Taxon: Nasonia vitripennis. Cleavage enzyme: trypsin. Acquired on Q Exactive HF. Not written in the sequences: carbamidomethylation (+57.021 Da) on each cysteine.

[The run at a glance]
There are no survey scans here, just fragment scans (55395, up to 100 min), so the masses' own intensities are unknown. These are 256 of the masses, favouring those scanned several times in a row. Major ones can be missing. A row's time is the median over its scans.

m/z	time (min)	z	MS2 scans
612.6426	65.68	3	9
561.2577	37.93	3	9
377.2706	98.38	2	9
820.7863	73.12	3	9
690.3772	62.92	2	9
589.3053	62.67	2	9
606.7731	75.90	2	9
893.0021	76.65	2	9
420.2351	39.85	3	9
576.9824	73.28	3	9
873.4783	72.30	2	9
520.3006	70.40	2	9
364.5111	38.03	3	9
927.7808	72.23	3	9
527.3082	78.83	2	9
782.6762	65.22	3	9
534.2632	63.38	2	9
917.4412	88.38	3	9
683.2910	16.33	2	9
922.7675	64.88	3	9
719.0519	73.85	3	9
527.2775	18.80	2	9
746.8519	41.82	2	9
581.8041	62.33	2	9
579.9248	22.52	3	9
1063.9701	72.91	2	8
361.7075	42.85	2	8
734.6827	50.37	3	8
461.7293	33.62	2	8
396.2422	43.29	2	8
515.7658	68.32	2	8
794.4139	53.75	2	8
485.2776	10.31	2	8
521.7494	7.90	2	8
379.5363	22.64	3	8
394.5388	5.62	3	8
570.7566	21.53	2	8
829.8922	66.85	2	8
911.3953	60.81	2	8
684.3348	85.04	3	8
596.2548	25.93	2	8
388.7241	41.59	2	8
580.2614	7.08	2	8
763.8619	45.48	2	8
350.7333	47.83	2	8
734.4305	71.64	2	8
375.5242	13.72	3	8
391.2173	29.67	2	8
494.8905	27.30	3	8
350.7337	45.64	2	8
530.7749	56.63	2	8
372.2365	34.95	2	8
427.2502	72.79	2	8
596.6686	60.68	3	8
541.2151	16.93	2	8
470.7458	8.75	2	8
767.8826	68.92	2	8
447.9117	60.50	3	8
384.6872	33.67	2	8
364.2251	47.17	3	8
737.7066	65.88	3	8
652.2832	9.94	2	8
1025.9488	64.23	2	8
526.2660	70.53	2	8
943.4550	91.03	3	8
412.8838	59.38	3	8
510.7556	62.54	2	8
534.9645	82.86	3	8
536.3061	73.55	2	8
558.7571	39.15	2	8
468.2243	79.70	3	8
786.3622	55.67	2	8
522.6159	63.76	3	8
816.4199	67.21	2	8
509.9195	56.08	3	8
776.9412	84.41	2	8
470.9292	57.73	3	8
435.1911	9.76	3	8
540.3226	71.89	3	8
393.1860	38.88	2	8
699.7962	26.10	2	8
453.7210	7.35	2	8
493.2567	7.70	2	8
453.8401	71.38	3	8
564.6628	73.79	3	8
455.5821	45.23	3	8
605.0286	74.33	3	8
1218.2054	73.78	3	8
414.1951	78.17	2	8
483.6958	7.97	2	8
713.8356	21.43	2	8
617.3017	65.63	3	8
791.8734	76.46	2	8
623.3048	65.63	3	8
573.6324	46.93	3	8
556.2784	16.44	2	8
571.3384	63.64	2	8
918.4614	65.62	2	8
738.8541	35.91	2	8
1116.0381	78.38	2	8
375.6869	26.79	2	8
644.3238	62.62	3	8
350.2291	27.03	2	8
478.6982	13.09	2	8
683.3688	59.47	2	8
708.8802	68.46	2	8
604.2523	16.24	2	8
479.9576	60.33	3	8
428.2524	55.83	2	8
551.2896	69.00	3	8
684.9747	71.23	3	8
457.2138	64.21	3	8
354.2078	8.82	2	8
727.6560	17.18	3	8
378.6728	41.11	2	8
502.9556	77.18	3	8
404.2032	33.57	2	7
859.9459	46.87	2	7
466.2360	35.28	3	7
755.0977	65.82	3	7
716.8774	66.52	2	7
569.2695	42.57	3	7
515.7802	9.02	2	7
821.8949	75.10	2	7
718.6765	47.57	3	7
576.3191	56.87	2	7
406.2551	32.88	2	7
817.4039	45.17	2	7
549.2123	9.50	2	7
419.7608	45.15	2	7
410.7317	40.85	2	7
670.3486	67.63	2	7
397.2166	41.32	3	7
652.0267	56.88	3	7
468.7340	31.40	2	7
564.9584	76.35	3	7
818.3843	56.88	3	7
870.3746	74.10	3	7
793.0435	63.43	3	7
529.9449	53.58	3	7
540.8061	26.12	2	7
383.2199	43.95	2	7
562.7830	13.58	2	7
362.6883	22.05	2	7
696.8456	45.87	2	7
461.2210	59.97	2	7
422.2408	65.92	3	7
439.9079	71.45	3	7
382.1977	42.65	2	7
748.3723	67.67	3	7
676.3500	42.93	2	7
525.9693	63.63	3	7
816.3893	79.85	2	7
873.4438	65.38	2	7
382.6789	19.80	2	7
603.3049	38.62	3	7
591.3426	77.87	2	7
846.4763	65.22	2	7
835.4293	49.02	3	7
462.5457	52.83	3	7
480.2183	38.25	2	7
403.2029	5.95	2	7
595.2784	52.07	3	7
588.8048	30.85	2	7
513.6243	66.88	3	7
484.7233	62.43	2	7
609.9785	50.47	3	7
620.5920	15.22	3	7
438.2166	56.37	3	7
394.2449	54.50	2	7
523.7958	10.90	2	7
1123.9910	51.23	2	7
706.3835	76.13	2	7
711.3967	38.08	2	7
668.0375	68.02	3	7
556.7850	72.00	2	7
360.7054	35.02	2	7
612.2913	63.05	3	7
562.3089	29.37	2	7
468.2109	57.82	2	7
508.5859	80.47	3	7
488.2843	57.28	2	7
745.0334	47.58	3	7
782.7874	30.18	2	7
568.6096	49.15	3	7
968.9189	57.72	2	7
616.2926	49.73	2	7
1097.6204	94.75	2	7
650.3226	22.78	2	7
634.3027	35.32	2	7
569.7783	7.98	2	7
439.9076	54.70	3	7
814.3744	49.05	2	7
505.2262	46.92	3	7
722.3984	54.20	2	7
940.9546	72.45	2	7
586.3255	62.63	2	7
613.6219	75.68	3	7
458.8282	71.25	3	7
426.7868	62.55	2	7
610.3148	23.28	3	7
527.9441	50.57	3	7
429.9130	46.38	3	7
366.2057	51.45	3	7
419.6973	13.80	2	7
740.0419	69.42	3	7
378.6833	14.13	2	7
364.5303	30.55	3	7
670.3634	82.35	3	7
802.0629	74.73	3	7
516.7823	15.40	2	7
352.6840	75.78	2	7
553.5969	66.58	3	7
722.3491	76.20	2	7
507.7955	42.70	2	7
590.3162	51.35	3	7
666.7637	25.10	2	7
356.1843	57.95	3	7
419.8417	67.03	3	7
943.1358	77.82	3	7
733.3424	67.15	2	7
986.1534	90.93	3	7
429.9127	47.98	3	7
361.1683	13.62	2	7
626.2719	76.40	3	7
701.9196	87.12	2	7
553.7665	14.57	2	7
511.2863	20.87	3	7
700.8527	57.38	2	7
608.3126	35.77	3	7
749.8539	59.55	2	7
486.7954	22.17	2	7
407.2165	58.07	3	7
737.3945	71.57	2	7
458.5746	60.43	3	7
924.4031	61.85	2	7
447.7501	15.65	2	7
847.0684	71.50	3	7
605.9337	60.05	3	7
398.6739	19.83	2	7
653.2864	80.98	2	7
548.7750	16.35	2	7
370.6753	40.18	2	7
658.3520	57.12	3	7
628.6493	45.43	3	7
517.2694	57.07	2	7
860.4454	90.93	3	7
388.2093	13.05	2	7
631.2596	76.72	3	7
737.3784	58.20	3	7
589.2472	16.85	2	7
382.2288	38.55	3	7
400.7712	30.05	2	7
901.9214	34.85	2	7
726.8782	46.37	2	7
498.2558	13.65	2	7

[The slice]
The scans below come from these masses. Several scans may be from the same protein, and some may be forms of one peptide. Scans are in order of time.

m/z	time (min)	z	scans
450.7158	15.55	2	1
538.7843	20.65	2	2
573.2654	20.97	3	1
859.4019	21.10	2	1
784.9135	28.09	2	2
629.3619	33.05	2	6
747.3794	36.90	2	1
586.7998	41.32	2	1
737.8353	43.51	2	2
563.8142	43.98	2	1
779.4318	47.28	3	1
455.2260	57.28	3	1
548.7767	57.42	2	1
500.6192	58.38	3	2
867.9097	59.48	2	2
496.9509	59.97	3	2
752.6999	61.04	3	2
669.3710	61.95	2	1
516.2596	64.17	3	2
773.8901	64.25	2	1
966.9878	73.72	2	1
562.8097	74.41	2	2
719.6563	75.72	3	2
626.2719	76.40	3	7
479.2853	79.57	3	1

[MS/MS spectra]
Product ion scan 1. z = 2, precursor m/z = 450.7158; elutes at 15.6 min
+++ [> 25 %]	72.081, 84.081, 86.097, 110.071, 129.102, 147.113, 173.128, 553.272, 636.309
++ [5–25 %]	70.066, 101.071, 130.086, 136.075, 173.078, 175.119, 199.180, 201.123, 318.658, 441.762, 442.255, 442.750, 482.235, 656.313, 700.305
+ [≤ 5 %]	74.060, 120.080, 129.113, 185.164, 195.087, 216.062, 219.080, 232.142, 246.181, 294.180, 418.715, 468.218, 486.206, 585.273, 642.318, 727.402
Match: TVM[Oxidation]ASYGR (99%)
Source protein: chymotrypsin (A0A7M7TDD7)
Peaks accounted for: 175.119 is y1, 232.142 is y2, 482.235 is y4, 553.272 is y5, 700.305 is y6, 201.123 is b2, 636.309 is y6-CH4SO, 74.060 is a1, 173.128 is a2, 418.715 is prec-CH4SO++, 72.081 is immonium V, 129.113 is immonium R, 136.075 is immonium Y

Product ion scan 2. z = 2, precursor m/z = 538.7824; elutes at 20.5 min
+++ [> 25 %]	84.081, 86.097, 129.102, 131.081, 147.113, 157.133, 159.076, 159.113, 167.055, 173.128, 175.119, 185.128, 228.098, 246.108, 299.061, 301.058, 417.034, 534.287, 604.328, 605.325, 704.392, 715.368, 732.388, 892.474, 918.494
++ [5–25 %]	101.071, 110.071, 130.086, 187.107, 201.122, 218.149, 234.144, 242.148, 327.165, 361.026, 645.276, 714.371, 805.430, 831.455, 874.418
Match: SASVQSEIQK (99%)
Source protein: Rhodanese domain-containing protein (A0A7M7HA00)
Peaks accounted for: 147.113 is y1, 604.328 is y5, 732.388 is y6, 831.455 is y7, 918.494 is y8, 159.076 is b2, 246.108 is b3, 129.102 is y1-H2O, 130.086 is y1-NH3, 714.371 is y6-H2O, 715.368 is y6-NH3, 228.098 is b3-H2O, 327.165 is b4-H2O, 131.081 is a2, 84.081 is immonium K-NH3, 86.097 is immonium L/I, 101.071 is immonium Q
Likely also present: LASTVAGSGVSK, 2+, precursor 538.80. Ions: 185.128 is b2, 234.144 is y2, 534.287 is y6, 605.325 is y7, 704.392 is y8, 892.474 is y10

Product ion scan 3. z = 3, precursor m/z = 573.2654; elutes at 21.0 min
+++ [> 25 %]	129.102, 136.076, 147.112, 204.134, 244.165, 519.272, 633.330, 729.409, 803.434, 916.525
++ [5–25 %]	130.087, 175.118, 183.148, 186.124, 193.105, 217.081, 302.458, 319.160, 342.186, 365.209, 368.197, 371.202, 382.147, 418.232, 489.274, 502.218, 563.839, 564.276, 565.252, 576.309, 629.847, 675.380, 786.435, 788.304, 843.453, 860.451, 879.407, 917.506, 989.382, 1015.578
Match: RGQCNGDSGGPLTVDGK (90%)
Source protein: chymotrypsin (A0A7M7TDD7)
Peaks accounted for: 147.112 is y1, 204.134 is y2, 319.160 is y3, 418.232 is y4, 519.272 is y5, 729.409 is y7, 365.209 is y7++, 786.435 is y8, 843.453 is y9, 342.186 is b3, 502.218 is b4, 788.304 is b7, 989.382 is b10, 129.102 is y1-H2O, 130.087 is y1-NH3, 186.124 is y2-H2O

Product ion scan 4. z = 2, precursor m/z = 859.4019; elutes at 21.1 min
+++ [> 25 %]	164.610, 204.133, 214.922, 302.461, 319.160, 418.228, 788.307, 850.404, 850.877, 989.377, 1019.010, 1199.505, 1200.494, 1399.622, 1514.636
The same neutral mass as scan 3, in a different charge state and at about the same time. The peaks in common include scan 3's b7, b10, y2, y3 and y4.
Match: RGQCNGDSGGPLTVDGK (90%)
Source protein: chymotrypsin (A0A7M7TDD7)
Peaks accounted for: 204.133 is y2, 319.160 is y3, 418.228 is y4, 788.307 is b7, 989.377 is b10, 1199.505 is b12, 1399.622 is b14, 1514.636 is b15, 850.404 is prec-H2O++, 850.877 is prec-NH3++

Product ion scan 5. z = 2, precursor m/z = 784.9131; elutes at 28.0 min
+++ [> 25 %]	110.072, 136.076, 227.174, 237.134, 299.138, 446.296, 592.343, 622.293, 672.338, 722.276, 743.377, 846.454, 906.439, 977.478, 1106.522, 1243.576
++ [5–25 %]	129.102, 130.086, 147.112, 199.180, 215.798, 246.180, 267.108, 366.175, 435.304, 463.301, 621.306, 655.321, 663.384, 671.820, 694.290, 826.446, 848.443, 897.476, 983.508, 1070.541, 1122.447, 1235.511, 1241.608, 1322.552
Match: IIVHEAYAPAQSNR (99%)
Source protein: chymotrypsin (A0A7M7TDD7)
Peaks accounted for: 672.338 is y6, 743.377 is y7, 906.439 is y8, 977.478 is y9, 1106.522 is y10, 1243.576 is y11, 622.293 is y11++, 671.820 is y12++, 227.174 is b2, 463.301 is b4, 592.343 is b5, 663.384 is b6, 826.446 is b7, 897.476 is b8, 655.321 is y6-NH3, 199.180 is a2, 435.304 is a4, 237.134 is int. VH, 267.108 is int. HE, 366.175 is int. VHE, 110.072 is immonium H, 136.076 is immonium Y
Likely also present: YYGNSHPTSDLSVK, 2+, precursor 784.37. Ions: 147.112 is y1, 246.180 is y2, 446.296 is y4, 846.454 is y8, 983.508 is y9, 1070.541 is y10, 1122.447 is b10, 1241.608 is y12, 1322.552 is b12

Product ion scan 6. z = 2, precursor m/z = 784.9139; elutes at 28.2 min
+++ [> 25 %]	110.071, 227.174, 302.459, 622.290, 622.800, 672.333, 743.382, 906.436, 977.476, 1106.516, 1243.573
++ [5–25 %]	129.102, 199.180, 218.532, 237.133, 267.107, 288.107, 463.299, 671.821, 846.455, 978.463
Same precursor as scan 5 and at about the same time. Recurring here: that scan's b4, y6, y8, y9, y10, y11, y11++ and y12++.
Match: IIVHEAYAPAQSNR (99%)
Source protein: chymotrypsin (A0A7M7TDD7)
Peaks accounted for: 672.333 is y6, 906.436 is y8, 977.476 is y9, 1106.516 is y10, 1243.573 is y11, 622.290 is y11++, 671.821 is y12++, 227.174 is b2, 463.299 is b4, 199.180 is a2, 237.133 is int. VH, 267.107 is int. HE, 110.071 is immonium H

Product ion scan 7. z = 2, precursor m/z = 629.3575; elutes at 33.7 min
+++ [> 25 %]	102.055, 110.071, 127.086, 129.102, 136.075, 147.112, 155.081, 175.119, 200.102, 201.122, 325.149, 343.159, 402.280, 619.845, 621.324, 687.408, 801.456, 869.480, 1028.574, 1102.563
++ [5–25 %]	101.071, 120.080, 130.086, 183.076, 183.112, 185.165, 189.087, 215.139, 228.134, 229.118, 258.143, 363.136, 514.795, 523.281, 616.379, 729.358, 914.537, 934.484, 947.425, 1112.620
Match: EVNLNAEALKR picked at isotope +1 (99%)
Source protein: V-type proton ATPase subunit a (100116803, A0A7M7H6T3)
Peaks accounted for: 175.119 is y1, 616.379 is y5, 687.408 is y6, 801.456 is y7, 914.537 is y8, 1028.574 is y9, 514.795 is y9++, 229.118 is b2, 343.159 is b3, 325.149 is b3-H2O, 102.055 is a1, 201.122 is a2, 619.845 is prec-H2O++, 228.134 is int. NL

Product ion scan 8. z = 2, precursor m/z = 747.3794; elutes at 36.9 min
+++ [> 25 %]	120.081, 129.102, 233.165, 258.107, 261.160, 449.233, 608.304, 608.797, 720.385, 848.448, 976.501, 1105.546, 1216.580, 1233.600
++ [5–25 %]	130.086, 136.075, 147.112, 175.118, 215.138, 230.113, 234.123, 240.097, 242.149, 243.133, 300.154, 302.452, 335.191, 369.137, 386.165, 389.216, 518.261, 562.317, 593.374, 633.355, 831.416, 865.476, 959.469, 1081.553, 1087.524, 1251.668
Match: FLQEQQSALNSTK (90%)
Source protein: DM10 domain-containing protein (A0A7M7LR58)
Peaks accounted for: 147.112 is y1, 335.191 is y3, 449.233 is y4, 562.317 is y5, 633.355 is y6, 720.385 is y7, 848.448 is y8, 976.501 is y9, 1105.546 is y10, 1233.600 is y11, 261.160 is b2, 389.216 is b3, 518.261 is b4, 129.102 is y1-H2O, 130.086 is y1-NH3, 831.416 is y8-NH3, 959.469 is y9-NH3, 1087.524 is y10-H2O, 1216.580 is y11-NH3, 608.304 is y11-H2O++, 608.797 is y11-NH3++, 233.165 is a2, 230.113 is int. QE-CO, 240.097 is int. QE-H2O, 242.149 is int. LQ, 258.107 is int. QE, 386.165 is int. QEQ, 120.081 is immonium F

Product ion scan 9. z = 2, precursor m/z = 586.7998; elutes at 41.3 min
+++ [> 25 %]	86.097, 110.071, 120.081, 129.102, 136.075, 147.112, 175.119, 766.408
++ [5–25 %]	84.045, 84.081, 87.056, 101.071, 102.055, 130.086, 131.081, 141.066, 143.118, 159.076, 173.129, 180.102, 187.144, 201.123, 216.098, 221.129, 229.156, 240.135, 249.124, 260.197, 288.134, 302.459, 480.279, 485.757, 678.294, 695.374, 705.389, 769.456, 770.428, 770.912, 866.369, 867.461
Match: GTFTASQGYLK (99%)
Source protein: Uncharacterized protein (100679446, A0A7M7H2G0)
Peaks accounted for: 147.112 is y1, 260.197 is y2, 480.279 is y4, 695.374 is y6, 766.408 is y7, 867.461 is y8, 159.076 is b2, 129.102 is y1-H2O, 130.086 is y1-NH3, 141.066 is b2-H2O, 288.134 is b3-H2O, 131.081 is a2, 216.098 is int. SQ, 221.129 is int. TF-CO, 249.124 is int. TF, 84.045 is immonium Q-NH3, 84.081 is immonium K-NH3, 86.097 is immonium L/I, 101.071 is immonium Q, 120.081 is immonium F, 136.075 is immonium Y

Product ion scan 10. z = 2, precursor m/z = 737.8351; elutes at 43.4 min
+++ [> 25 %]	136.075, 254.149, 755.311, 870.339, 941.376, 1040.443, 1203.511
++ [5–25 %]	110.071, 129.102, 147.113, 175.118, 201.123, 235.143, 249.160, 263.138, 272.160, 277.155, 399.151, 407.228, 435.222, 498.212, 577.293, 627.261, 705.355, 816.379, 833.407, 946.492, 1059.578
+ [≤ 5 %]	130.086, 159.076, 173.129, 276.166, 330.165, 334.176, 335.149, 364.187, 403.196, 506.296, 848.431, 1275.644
Match: ASIYVADQEYCR (99%)
Source protein: chymotrypsin (A0A7M7TDD7)
Peaks accounted for: 175.118 is y1, 335.149 is y2, 498.212 is y3, 627.261 is y4, 755.311 is y5, 870.339 is y6, 941.376 is y7, 1040.443 is y8, 1203.511 is y9, 159.076 is b2, 272.160 is b3, 435.222 is b4, 254.149 is b3-H2O, 407.228 is a4, 173.129 is int. SI-CO, 201.123 is int. SI, 235.143 is int. YV-CO, 249.160 is int. IY-CO, 263.138 is int. YV, 277.155 is int. IY, 334.176 is int. YVA, 364.187 is int. SIY, 136.075 is immonium Y
Likely also present: EASELLQQSDVTR, 2+, precursor 738.37. Ions: 276.166 is y2, 577.293 is y5, 705.355 is y6, 833.407 is y7, 946.492 is y8, 1059.578 is y9, 1275.644 is y11

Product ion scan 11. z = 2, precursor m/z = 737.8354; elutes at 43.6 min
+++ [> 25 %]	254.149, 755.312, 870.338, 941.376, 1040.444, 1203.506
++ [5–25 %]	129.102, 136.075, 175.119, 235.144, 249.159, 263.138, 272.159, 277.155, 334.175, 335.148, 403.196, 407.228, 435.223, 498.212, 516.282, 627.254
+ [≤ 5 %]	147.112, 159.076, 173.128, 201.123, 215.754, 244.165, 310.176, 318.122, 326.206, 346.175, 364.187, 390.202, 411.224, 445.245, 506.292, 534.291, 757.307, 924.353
The same precursor as scan 10 and at about the same time. Shared peaks include that scan's y2, y3, y4, y5, y6, y7, y8 and y9.
Match: ASIYVADQEYCR (99%)
Source protein: chymotrypsin (A0A7M7TDD7)
Peaks accounted for: 175.119 is y1, 335.148 is y2, 498.212 is y3, 627.254 is y4, 755.312 is y5, 870.338 is y6, 941.376 is y7, 1040.444 is y8, 1203.506 is y9, 159.076 is b2, 272.159 is b3, 435.223 is b4, 534.291 is b5, 318.122 is y2-NH3, 924.353 is y7-NH3, 254.149 is b3-H2O, 516.282 is b5-H2O, 244.165 is a3, 407.228 is a4, 506.292 is a5, 173.128 is int. SI-CO, 201.123 is int. SI, 235.144 is int. YV-CO, 249.159 is int. IY-CO, 263.138 is int. YV, 277.155 is int. IY, 334.175 is int. YVA, 346.175 is int. SIY-H2O, 364.187 is int. SIY, 136.075 is immonium Y

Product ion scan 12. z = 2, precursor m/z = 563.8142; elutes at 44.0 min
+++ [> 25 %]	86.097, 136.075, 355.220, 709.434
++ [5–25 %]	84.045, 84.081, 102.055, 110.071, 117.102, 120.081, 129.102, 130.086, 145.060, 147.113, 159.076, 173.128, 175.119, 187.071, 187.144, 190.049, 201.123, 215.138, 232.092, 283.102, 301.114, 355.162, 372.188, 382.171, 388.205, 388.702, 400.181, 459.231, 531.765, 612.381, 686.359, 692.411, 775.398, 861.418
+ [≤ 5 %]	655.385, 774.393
Match: SGSSVPPILNR (99%)
Source protein: V-type proton ATPase subunit a (100116803, A0A7M7H6T3)
Peaks accounted for: 175.119 is y1, 612.381 is y5, 709.434 is y6, 355.220 is y6++, 145.060 is b2, 232.092 is b3, 692.411 is y6-NH3, 301.114 is b4-H2O, 400.181 is b5-H2O, 86.097 is immonium L/I

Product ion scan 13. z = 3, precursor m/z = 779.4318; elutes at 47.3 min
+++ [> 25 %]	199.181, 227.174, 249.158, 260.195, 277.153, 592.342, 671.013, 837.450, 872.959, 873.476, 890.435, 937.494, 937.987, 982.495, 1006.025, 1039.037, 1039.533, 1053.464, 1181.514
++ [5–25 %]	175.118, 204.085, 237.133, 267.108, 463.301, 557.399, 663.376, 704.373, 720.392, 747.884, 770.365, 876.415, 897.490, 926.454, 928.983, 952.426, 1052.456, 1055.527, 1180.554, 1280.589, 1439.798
Relative to scan 6, the neutral mass is about 767.46 Da heavier. Recurring here: that scan's b2 and b4. Moved by the same mass, divided by the ion's charge: scan 6's y6 to 1439.798 (y13 here), y11++ to 1006.025 (y18++ here).
Match: IIVHEAYAPAQSNRNDIALIK (90%)
Source protein: chymotrypsin (A0A7M7TDD7)
Peaks accounted for: 260.195 is y2, 557.399 is y5, 1439.798 is y13, 720.392 is y13++, 837.450 is y15++, 872.959 is y16++, 937.494 is y17++, 1006.025 is y18++, 671.013 is y18+++, 227.174 is b2, 463.301 is b4, 592.342 is b5, 663.376 is b6, 897.490 is b8, 890.435 is b16++, 982.495 is b18++, 1039.037 is b19++, 928.983 is y17-NH3++, 937.987 is b17-H2O++, 199.181 is a2, 237.133 is int. VH, 267.108 is int. HE, 1039.533 is b19++ 13C

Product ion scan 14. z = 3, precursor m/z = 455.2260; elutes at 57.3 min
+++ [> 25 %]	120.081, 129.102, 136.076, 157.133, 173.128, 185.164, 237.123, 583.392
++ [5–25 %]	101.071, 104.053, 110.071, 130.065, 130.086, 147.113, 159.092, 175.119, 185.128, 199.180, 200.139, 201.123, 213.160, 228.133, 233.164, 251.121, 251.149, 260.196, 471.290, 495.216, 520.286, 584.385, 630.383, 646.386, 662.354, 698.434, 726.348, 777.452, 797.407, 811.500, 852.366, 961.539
Match: FLLHGCDPFTR picked at isotope +1 (75%)
Source protein: DM10 domain-containing protein (A0A7M7LR58), if the peptide is right
Peaks accounted for: 175.119 is y1, 520.286 is y4, 852.366 is y7, 495.216 is y8++, 233.164 is a2, 110.071 is immonium H, 120.081 is immonium F

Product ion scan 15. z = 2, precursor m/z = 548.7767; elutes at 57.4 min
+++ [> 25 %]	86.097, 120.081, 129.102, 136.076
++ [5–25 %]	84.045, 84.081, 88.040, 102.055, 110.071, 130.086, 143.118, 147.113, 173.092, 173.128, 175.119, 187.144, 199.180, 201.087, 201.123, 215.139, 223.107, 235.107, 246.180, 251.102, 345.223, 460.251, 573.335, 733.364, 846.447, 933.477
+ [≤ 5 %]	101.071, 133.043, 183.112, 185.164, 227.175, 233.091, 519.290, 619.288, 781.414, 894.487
Match: YSLCLDAVR (99%)
Source protein: DM10 domain-containing protein (A0A7M7LR58)
Peaks accounted for: 175.119 is y1, 345.223 is y3, 460.251 is y4, 573.335 is y5, 733.364 is y6, 846.447 is y7, 933.477 is y8, 251.102 is b2, 233.091 is b2-H2O, 619.288 is b5-H2O, 223.107 is a2, 173.128 is int. SL-CO, 183.112 is int. SL-H2O, 201.123 is int. SL, 86.097 is immonium L/I, 88.040 is immonium D, 133.043 is immonium C(cam), 136.076 is immonium Y

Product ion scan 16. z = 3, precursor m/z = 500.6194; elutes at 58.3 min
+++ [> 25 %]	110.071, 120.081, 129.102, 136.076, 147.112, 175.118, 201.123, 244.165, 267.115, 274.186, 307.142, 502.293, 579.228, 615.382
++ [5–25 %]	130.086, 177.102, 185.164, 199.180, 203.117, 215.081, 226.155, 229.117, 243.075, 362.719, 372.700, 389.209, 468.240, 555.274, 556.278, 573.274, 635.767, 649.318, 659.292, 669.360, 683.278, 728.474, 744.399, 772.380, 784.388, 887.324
Match: AQKDESILIIDVR (99%)
Source protein: Rhodanese domain-containing protein (A0A7M7HA00)
Peaks accounted for: 175.118 is y1, 274.186 is y2, 389.209 is y3, 502.293 is y4, 615.382 is y5, 728.474 is y6, 659.292 is b6, 772.380 is b7

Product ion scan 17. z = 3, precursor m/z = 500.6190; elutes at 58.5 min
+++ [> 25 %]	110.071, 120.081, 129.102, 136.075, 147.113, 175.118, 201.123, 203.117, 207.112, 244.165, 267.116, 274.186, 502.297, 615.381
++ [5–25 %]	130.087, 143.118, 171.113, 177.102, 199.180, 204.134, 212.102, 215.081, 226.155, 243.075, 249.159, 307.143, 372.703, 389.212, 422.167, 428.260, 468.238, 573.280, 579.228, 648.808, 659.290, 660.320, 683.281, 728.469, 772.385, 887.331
The same precursor as scan 16 and at about the same time. The peaks in common include that scan's b6, b7, y1, y2, y3, y4, y5 and y6.
Match: AQKDESILIIDVR (99%)
Source protein: Rhodanese domain-containing protein (A0A7M7HA00)
Peaks accounted for: 175.118 is y1, 274.186 is y2, 389.212 is y3, 502.297 is y4, 615.381 is y5, 728.469 is y6, 659.290 is b6, 772.385 is b7

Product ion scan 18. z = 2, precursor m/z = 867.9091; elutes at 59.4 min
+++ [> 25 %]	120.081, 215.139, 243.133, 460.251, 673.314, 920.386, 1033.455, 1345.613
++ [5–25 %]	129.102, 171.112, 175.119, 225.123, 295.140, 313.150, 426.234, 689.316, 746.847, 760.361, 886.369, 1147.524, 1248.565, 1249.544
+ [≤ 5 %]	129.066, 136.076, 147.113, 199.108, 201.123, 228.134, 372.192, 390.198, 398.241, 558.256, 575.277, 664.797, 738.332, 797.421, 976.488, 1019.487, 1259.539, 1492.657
Match: EIFPTNICANDPSTR (99%)
Source protein: chymotrypsin (A0A7M7TDD7)
Peaks accounted for: 175.119 is y1, 460.251 is y4, 575.277 is y5, 689.316 is y6, 760.361 is y7, 920.386 is y8, 1033.455 is y9, 1147.524 is y10, 1248.565 is y11, 1345.613 is y12, 673.314 is y12++, 1492.657 is y13, 746.847 is y13++, 243.133 is b2, 390.198 is b3, 558.256 is y5-NH3, 664.797 is y12-NH3++, 738.332 is y13-NH3++, 225.123 is b2-H2O, 372.192 is b3-H2O, 797.421 is b7-H2O, 215.139 is a2, 171.112 is int. PT-CO, 199.108 is int. PT, 228.134 is int. NI, 295.140 is int. PTN-H2O, 313.150 is int. PTN, 426.234 is int. PTNI, 120.081 is immonium F

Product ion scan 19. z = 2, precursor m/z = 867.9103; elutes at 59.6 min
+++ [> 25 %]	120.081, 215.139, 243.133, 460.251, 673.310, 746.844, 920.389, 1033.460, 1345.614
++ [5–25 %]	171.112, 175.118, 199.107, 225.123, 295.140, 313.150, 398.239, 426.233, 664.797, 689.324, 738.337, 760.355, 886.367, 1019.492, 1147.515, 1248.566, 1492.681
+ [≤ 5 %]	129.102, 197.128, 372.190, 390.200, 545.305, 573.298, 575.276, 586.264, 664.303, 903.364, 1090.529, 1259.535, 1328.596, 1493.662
The same precursor as scan 18 and at about the same time. The peaks in common include that scan's y8, y9, y10, y11, y12, y12++, y13 and y13++.
Match: EIFPTNICANDPSTR (99%)
Source protein: chymotrypsin (A0A7M7TDD7)
Peaks accounted for: 175.118 is y1, 460.251 is y4, 575.276 is y5, 689.324 is y6, 760.355 is y7, 920.389 is y8, 1033.460 is y9, 1147.515 is y10, 1248.566 is y11, 1345.614 is y12, 673.310 is y12++, 1492.681 is y13, 746.844 is y13++, 243.133 is b2, 390.200 is b3, 903.364 is y8-NH3, 1328.596 is y12-NH3, 664.303 is y12-H2O++, 664.797 is y12-NH3++, 738.337 is y13-NH3++, 225.123 is b2-H2O, 372.190 is b3-H2O, 215.139 is a2, 171.112 is int. PT-CO, 199.107 is int. PT, 295.140 is int. PTN-H2O, 313.150 is int. PTN, 426.233 is int. PTNI, 586.264 is int. PTNIC, 120.081 is immonium F

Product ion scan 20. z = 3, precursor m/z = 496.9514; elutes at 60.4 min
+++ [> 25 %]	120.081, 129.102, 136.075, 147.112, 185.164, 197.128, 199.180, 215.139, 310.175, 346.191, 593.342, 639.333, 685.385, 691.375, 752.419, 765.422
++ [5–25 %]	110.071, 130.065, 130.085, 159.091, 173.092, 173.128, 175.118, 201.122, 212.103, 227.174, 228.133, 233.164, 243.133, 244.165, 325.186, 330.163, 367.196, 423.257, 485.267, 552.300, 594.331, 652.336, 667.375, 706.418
Match: KLNEISLPNLYGK (98%)
Source protein: Uncharacterized protein (100679446, A0A7M7H2G0)
Peaks accounted for: 147.112 is y1, 367.196 is y3, 691.375 is y6, 346.191 is y6++, 485.267 is b4, 685.385 is b6, 129.102 is y1-H2O, 130.085 is y1-NH3, 667.375 is b6-H2O, 325.186 is int. LPN, 330.163 is int. EIS, 136.075 is immonium Y
Likely also present: ELLSELYK, 2+, precursor 497.78. Ions: 243.133 is b2, 310.175 is y2, 423.257 is y3, 552.300 is y4, 639.333 is y5, 752.419 is y6

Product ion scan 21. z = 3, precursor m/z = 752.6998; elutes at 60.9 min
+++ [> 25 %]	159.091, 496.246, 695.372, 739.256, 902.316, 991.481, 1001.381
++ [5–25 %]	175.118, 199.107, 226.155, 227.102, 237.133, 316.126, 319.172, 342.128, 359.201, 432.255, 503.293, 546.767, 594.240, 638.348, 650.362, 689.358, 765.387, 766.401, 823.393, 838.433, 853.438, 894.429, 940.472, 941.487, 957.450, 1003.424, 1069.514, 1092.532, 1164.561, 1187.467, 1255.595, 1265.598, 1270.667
Match: VPKPGTEEYYTPEDFAIGSR (99%)
Source protein: DM10 domain-containing protein (A0A7M7LR58)
Peaks accounted for: 175.118 is y1, 319.172 is y3, 432.255 is y4, 503.293 is y5, 650.362 is y6, 765.387 is y7, 894.429 is y8, 991.481 is y9, 496.246 is y9++, 1092.532 is y10, 546.767 is y10++, 1255.595 is y11, 838.433 is b8, 1164.561 is b10, 1265.598 is b11, 199.107 is int. TP, 226.155 is int. PK, 227.102 is int. PE, 342.128 is int. PED

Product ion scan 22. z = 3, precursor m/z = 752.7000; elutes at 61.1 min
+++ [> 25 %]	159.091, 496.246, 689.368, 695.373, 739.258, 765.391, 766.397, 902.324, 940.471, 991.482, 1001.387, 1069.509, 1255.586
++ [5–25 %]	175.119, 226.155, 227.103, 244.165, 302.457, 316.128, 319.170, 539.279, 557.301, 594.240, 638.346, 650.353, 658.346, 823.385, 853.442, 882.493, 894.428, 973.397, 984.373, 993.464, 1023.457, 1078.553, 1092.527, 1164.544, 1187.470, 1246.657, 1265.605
The same precursor as scan 21 and at about the same time. The peaks in common include scan 21's y3, y6, y7, y8, y9, y9++, y10 and y11.
Match: VPKPGTEEYYTPEDFAIGSR (90%)
Source protein: DM10 domain-containing protein (A0A7M7LR58)
Peaks accounted for: 175.119 is y1, 319.170 is y3, 650.353 is y6, 765.391 is y7, 894.428 is y8, 991.482 is y9, 496.246 is y9++, 1092.527 is y10, 1255.586 is y11, 1164.544 is b10, 1265.605 is b11

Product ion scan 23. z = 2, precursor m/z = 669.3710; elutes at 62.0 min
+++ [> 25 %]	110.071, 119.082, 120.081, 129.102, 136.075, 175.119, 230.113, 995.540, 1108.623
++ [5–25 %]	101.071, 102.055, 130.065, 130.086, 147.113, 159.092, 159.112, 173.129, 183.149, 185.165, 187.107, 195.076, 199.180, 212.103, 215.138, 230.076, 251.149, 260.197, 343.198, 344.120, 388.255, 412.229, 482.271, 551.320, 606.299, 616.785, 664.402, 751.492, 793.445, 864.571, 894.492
Match: TQLTTELYQLK (99%)
Source protein: Uncharacterized protein (100123101, A0A7M7J1L6)
Peaks accounted for: 147.113 is y1, 260.197 is y2, 388.255 is y3, 551.320 is y4, 664.402 is y5, 793.445 is y6, 894.492 is y7, 995.540 is y8, 1108.623 is y9, 230.113 is b2, 343.198 is b3, 129.102 is y1-H2O, 130.086 is y1-NH3, 212.103 is b2-H2O, 215.138 is int. LT, 101.071 is immonium Q, 102.055 is immonium E, 136.075 is immonium Y

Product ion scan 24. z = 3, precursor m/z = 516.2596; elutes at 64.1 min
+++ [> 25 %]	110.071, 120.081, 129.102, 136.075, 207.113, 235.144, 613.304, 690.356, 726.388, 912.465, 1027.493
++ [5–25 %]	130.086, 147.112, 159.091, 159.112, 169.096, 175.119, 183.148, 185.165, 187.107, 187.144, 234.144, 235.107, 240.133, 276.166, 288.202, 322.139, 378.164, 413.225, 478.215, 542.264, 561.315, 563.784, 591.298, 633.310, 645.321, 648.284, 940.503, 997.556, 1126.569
Match: VSAYVDWIAEHTR (99%)
Source protein: chymotrypsin (A0A7M7TDD7)
Peaks accounted for: 175.119 is y1, 276.166 is y2, 413.225 is y3, 542.264 is y4, 613.304 is y5, 726.388 is y6, 912.465 is y7, 1027.493 is y8, 1126.569 is y9, 563.784 is y9++, 645.321 is y10++, 187.107 is b2, 169.096 is b2-H2O, 240.133 is b3-H2O, 159.112 is a2, 207.113 is int. AY-CO, 235.107 is int. AY, 322.139 is int. SAY, 378.164 is int. YVD, 110.071 is immonium H, 136.075 is immonium Y, 159.091 is immonium W

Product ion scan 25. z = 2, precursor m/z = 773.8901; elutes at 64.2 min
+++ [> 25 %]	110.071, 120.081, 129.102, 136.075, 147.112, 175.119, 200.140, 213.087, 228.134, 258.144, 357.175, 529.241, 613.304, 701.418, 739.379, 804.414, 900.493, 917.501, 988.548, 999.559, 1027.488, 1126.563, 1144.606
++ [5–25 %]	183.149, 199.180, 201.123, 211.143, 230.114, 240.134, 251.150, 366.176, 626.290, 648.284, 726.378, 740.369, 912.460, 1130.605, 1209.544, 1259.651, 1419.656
Same neutral mass as scan 24, at another charge and at about the same time. Shared peaks include scan 24's y1, y5, y6, y7, y8 and y9.
Match: VSAYVDWIAEHTR (99%)
Source protein: chymotrypsin (A0A7M7TDD7)
Peaks accounted for: 175.119 is y1, 613.304 is y5, 726.378 is y6, 912.460 is y7, 1027.488 is y8, 1126.563 is y9, 258.144 is b3, 240.134 is b3-H2O, 110.071 is immonium H, 136.075 is immonium Y

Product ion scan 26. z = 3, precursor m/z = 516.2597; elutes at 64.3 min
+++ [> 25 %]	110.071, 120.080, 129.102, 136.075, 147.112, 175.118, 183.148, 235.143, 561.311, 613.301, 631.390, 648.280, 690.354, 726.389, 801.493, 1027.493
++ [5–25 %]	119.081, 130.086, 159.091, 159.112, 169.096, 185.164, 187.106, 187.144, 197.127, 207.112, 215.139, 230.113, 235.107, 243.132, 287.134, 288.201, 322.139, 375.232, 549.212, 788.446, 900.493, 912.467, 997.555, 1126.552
Same precursor as scan 24 and at about the same time. Shared peaks include scan 24's b2, y1, y5, y6, y7, y8 and y9.
Match: VSAYVDWIAEHTR (99%)
Source protein: chymotrypsin (A0A7M7TDD7)
Peaks accounted for: 175.118 is y1, 613.301 is y5, 726.389 is y6, 912.467 is y7, 1027.493 is y8, 1126.552 is y9, 187.106 is b2, 169.096 is b2-H2O, 159.112 is a2, 322.139 is int. SAY, 110.071 is immonium H, 136.075 is immonium Y, 159.091 is immonium W

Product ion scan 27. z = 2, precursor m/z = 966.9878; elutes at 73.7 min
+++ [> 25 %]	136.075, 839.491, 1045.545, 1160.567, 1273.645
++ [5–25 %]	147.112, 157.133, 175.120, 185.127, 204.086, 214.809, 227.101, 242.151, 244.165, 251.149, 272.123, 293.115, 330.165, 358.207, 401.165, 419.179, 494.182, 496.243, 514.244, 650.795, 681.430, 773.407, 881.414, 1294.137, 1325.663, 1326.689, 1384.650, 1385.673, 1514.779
Match: NSYEIDEELSAPIINPK picked at isotope +1 (90%)
Source protein: Nuclear pore complex protein Nup98-Nup96 (A0A7M7Q9I8)
Peaks accounted for: 147.112 is y1, 244.165 is y2, 358.207 is y3, 681.430 is y6, 839.491 is y8, 494.182 is b4, 330.165 is int. ELS, 136.075 is immonium Y

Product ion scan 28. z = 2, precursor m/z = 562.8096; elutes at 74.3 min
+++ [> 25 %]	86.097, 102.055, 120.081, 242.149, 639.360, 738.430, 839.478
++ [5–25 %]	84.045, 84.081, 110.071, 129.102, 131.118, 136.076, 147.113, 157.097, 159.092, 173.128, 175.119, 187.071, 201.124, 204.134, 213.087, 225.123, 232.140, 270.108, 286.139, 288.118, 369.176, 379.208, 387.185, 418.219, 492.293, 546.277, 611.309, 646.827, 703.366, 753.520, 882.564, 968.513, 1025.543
Match: VGETVFIFGR (99%)
Source protein: DM10 domain-containing protein (A0A7M7LR58)
Peaks accounted for: 175.119 is y1, 232.140 is y2, 379.208 is y3, 492.293 is y4, 639.360 is y5, 738.430 is y6, 839.478 is y7, 968.513 is y8, 1025.543 is y9, 157.097 is b2, 286.139 is b3, 387.185 is b4, 369.176 is b4-H2O, 129.102 is a2, 173.128 is int. TV-CO, 187.071 is int. GE, 201.124 is int. TV, 270.108 is int. GET-H2O, 288.118 is int. GET, 84.045 is immonium E-H2O, 86.097 is immonium L/I, 102.055 is immonium E, 120.081 is immonium F

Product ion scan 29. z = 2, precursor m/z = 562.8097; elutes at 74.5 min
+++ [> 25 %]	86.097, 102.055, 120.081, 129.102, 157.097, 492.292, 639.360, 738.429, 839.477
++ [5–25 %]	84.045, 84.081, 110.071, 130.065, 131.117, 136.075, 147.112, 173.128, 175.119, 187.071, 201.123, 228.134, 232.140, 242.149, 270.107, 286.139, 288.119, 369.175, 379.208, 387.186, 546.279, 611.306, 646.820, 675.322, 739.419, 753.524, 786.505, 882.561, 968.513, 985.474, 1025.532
The same precursor as scan 28 and at about the same time. Shared peaks include that scan's y2, y3, y4, y5, y6, y7, y8 and y9.
Match: VGETVFIFGR (99%)
Source protein: DM10 domain-containing protein (A0A7M7LR58)
Peaks accounted for: 175.119 is y1, 232.140 is y2, 379.208 is y3, 492.292 is y4, 639.360 is y5, 738.429 is y6, 839.477 is y7, 968.513 is y8, 1025.532 is y9, 157.097 is b2, 286.139 is b3, 387.186 is b4, 369.175 is b4-H2O, 129.102 is a2, 173.128 is int. TV-CO, 187.071 is int. GE, 201.123 is int. TV, 270.107 is int. GET-H2O, 288.119 is int. GET, 84.045 is immonium E-H2O, 86.097 is immonium L/I, 102.055 is immonium E, 120.081 is immonium F

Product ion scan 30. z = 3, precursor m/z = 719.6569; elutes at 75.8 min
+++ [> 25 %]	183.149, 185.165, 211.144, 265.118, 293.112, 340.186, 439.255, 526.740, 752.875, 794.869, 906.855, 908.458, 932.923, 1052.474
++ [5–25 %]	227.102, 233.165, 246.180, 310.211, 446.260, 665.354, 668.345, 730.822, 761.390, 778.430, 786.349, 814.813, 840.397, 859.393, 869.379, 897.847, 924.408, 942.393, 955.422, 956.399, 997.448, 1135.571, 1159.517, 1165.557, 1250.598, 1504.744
Match: unassigned
Some peaks fit a peptide that may have been co-isolated: IVPIVEPEILPDGDHDLQR, 3+, precursor 719.05. Ions: 310.211 is b3, 668.345 is y5, 840.397 is y7, 955.422 is y8, 1052.474 is y9, 1165.557 is y10, 1504.744 is y13

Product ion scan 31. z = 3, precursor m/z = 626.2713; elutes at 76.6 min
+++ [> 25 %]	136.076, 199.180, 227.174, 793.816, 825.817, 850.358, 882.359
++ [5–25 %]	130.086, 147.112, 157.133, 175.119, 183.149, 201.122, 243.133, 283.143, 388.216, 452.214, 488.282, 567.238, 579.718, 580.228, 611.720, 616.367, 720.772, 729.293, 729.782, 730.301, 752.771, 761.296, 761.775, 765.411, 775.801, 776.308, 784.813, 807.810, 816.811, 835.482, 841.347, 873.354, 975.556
Match: no reliable match

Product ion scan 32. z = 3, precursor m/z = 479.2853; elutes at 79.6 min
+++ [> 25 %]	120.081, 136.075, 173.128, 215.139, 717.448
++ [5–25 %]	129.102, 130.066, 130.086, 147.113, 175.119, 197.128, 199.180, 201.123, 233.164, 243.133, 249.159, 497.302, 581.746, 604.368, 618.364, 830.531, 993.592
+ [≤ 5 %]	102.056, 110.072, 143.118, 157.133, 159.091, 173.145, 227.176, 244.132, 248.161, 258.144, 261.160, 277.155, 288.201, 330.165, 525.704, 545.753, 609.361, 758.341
Match: SIEIYILDKLTK (99%)
Source protein: Uncharacterized protein (100679446, A0A7M7H2G0)
Peaks accounted for: 147.113 is y1, 248.161 is y2, 604.368 is y5, 717.448 is y6, 830.531 is y7, 993.592 is y8, 497.302 is y8++, 618.364 is y10++, 201.123 is b2, 330.165 is b3, 129.102 is y1-H2O, 130.086 is y1-NH3, 609.361 is y10-H2O++, 173.128 is a2, 197.128 is int. LT-H2O, 199.180 is int. IL-CO, 215.139 is int. LT, 227.176 is int. IL, 243.133 is int. IE, 249.159 is int. IY-CO, 277.155 is int. IY, 102.056 is immonium E, 136.075 is immonium Y

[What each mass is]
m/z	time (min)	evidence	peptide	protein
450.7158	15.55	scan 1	TVM[Oxidation]ASYGR	chymotrypsin (A0A7M7TDD7)
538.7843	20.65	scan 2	SASVQSEIQK	Rhodanese domain-containing protein (A0A7M7HA00)
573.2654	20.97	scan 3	RGQCNGDSGGPLTVDGK	chymotrypsin (A0A7M7TDD7)
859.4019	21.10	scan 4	RGQCNGDSGGPLTVDGK	chymotrypsin (A0A7M7TDD7)
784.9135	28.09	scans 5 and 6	IIVHEAYAPAQSNR	chymotrypsin (A0A7M7TDD7)
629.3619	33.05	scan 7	EVNLNAEALKR picked at isotope +1	V-type proton ATPase subunit a (A0A7M7H6T3)
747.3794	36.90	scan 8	FLQEQQSALNSTK	DM10 domain-containing protein (A0A7M7LR58)
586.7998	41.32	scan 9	GTFTASQGYLK	Uncharacterized protein (A0A7M7H2G0)
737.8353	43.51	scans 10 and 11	ASIYVADQEYCR	chymotrypsin (A0A7M7TDD7)
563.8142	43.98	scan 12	SGSSVPPILNR	V-type proton ATPase subunit a (A0A7M7H6T3)
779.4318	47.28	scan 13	IIVHEAYAPAQSNRNDIALIK	chymotrypsin (A0A7M7TDD7)
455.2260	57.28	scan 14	FLLHGCDPFTR picked at isotope +1 (uncertain)	DM10 domain-containing protein (A0A7M7LR58), if the peptide is right
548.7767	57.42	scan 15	YSLCLDAVR	DM10 domain-containing protein (A0A7M7LR58)
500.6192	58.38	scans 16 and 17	AQKDESILIIDVR	Rhodanese domain-containing protein (A0A7M7HA00)
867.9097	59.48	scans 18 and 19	EIFPTNICANDPSTR	chymotrypsin (A0A7M7TDD7)
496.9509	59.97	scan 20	KLNEISLPNLYGK	Uncharacterized protein (A0A7M7H2G0)
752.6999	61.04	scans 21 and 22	VPKPGTEEYYTPEDFAIGSR	DM10 domain-containing protein (A0A7M7LR58)
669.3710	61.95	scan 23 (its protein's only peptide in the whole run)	TQLTTELYQLK	Uncharacterized protein (A0A7M7J1L6) (rests on one peptide)
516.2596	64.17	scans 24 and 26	VSAYVDWIAEHTR	chymotrypsin (A0A7M7TDD7)
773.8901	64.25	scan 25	VSAYVDWIAEHTR	chymotrypsin (A0A7M7TDD7)
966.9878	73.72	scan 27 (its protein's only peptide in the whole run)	NSYEIDEELSAPIINPK picked at isotope +1	Nuclear pore complex protein Nup98-Nup96 (A0A7M7Q9I8) (rests on one peptide)
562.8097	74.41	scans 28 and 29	VGETVFIFGR	DM10 domain-containing protein (A0A7M7LR58)
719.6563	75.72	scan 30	unlabelled	-
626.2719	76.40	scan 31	unlabelled	-
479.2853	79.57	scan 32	SIEIYILDKLTK	Uncharacterized protein (A0A7M7H2G0)

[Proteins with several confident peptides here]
- Scans 1, 3, 4, 5, 6, 10, 11, 13, 18, 19, 24, 25 and 26: 7 peptides of chymotrypsin (A0A7M7TDD7). These scans cover residues 93-113, 164-215 and 241-253 of its 253 residues.
- Scans 2, 16 and 17: 2 peptides of Rhodanese domain-containing protein (A0A7M7HA00). These scans cover residues 105-117 and 176-185 of its 207 residues.
- Scans 7 and 12: 2 peptides of V-type proton ATPase subunit a (100116803, A0A7M7H6T3). These scans cover residues 110-120 and 354-364 of its 849 residues.
- Scans 8, 15, 21, 22, 28 and 29: 4 peptides of DM10 domain-containing protein (A0A7M7LR58). These scans cover residues 210-222, 326-335, 405-413 and 455-474 of its 559 residues. Scan 14 may belong here too.
- Scans 9, 20 and 32: 3 peptides of Uncharacterized protein (100679446, A0A7M7H2G0). These scans cover residues 183-194, 257-269 and 278-288 of its 477 residues.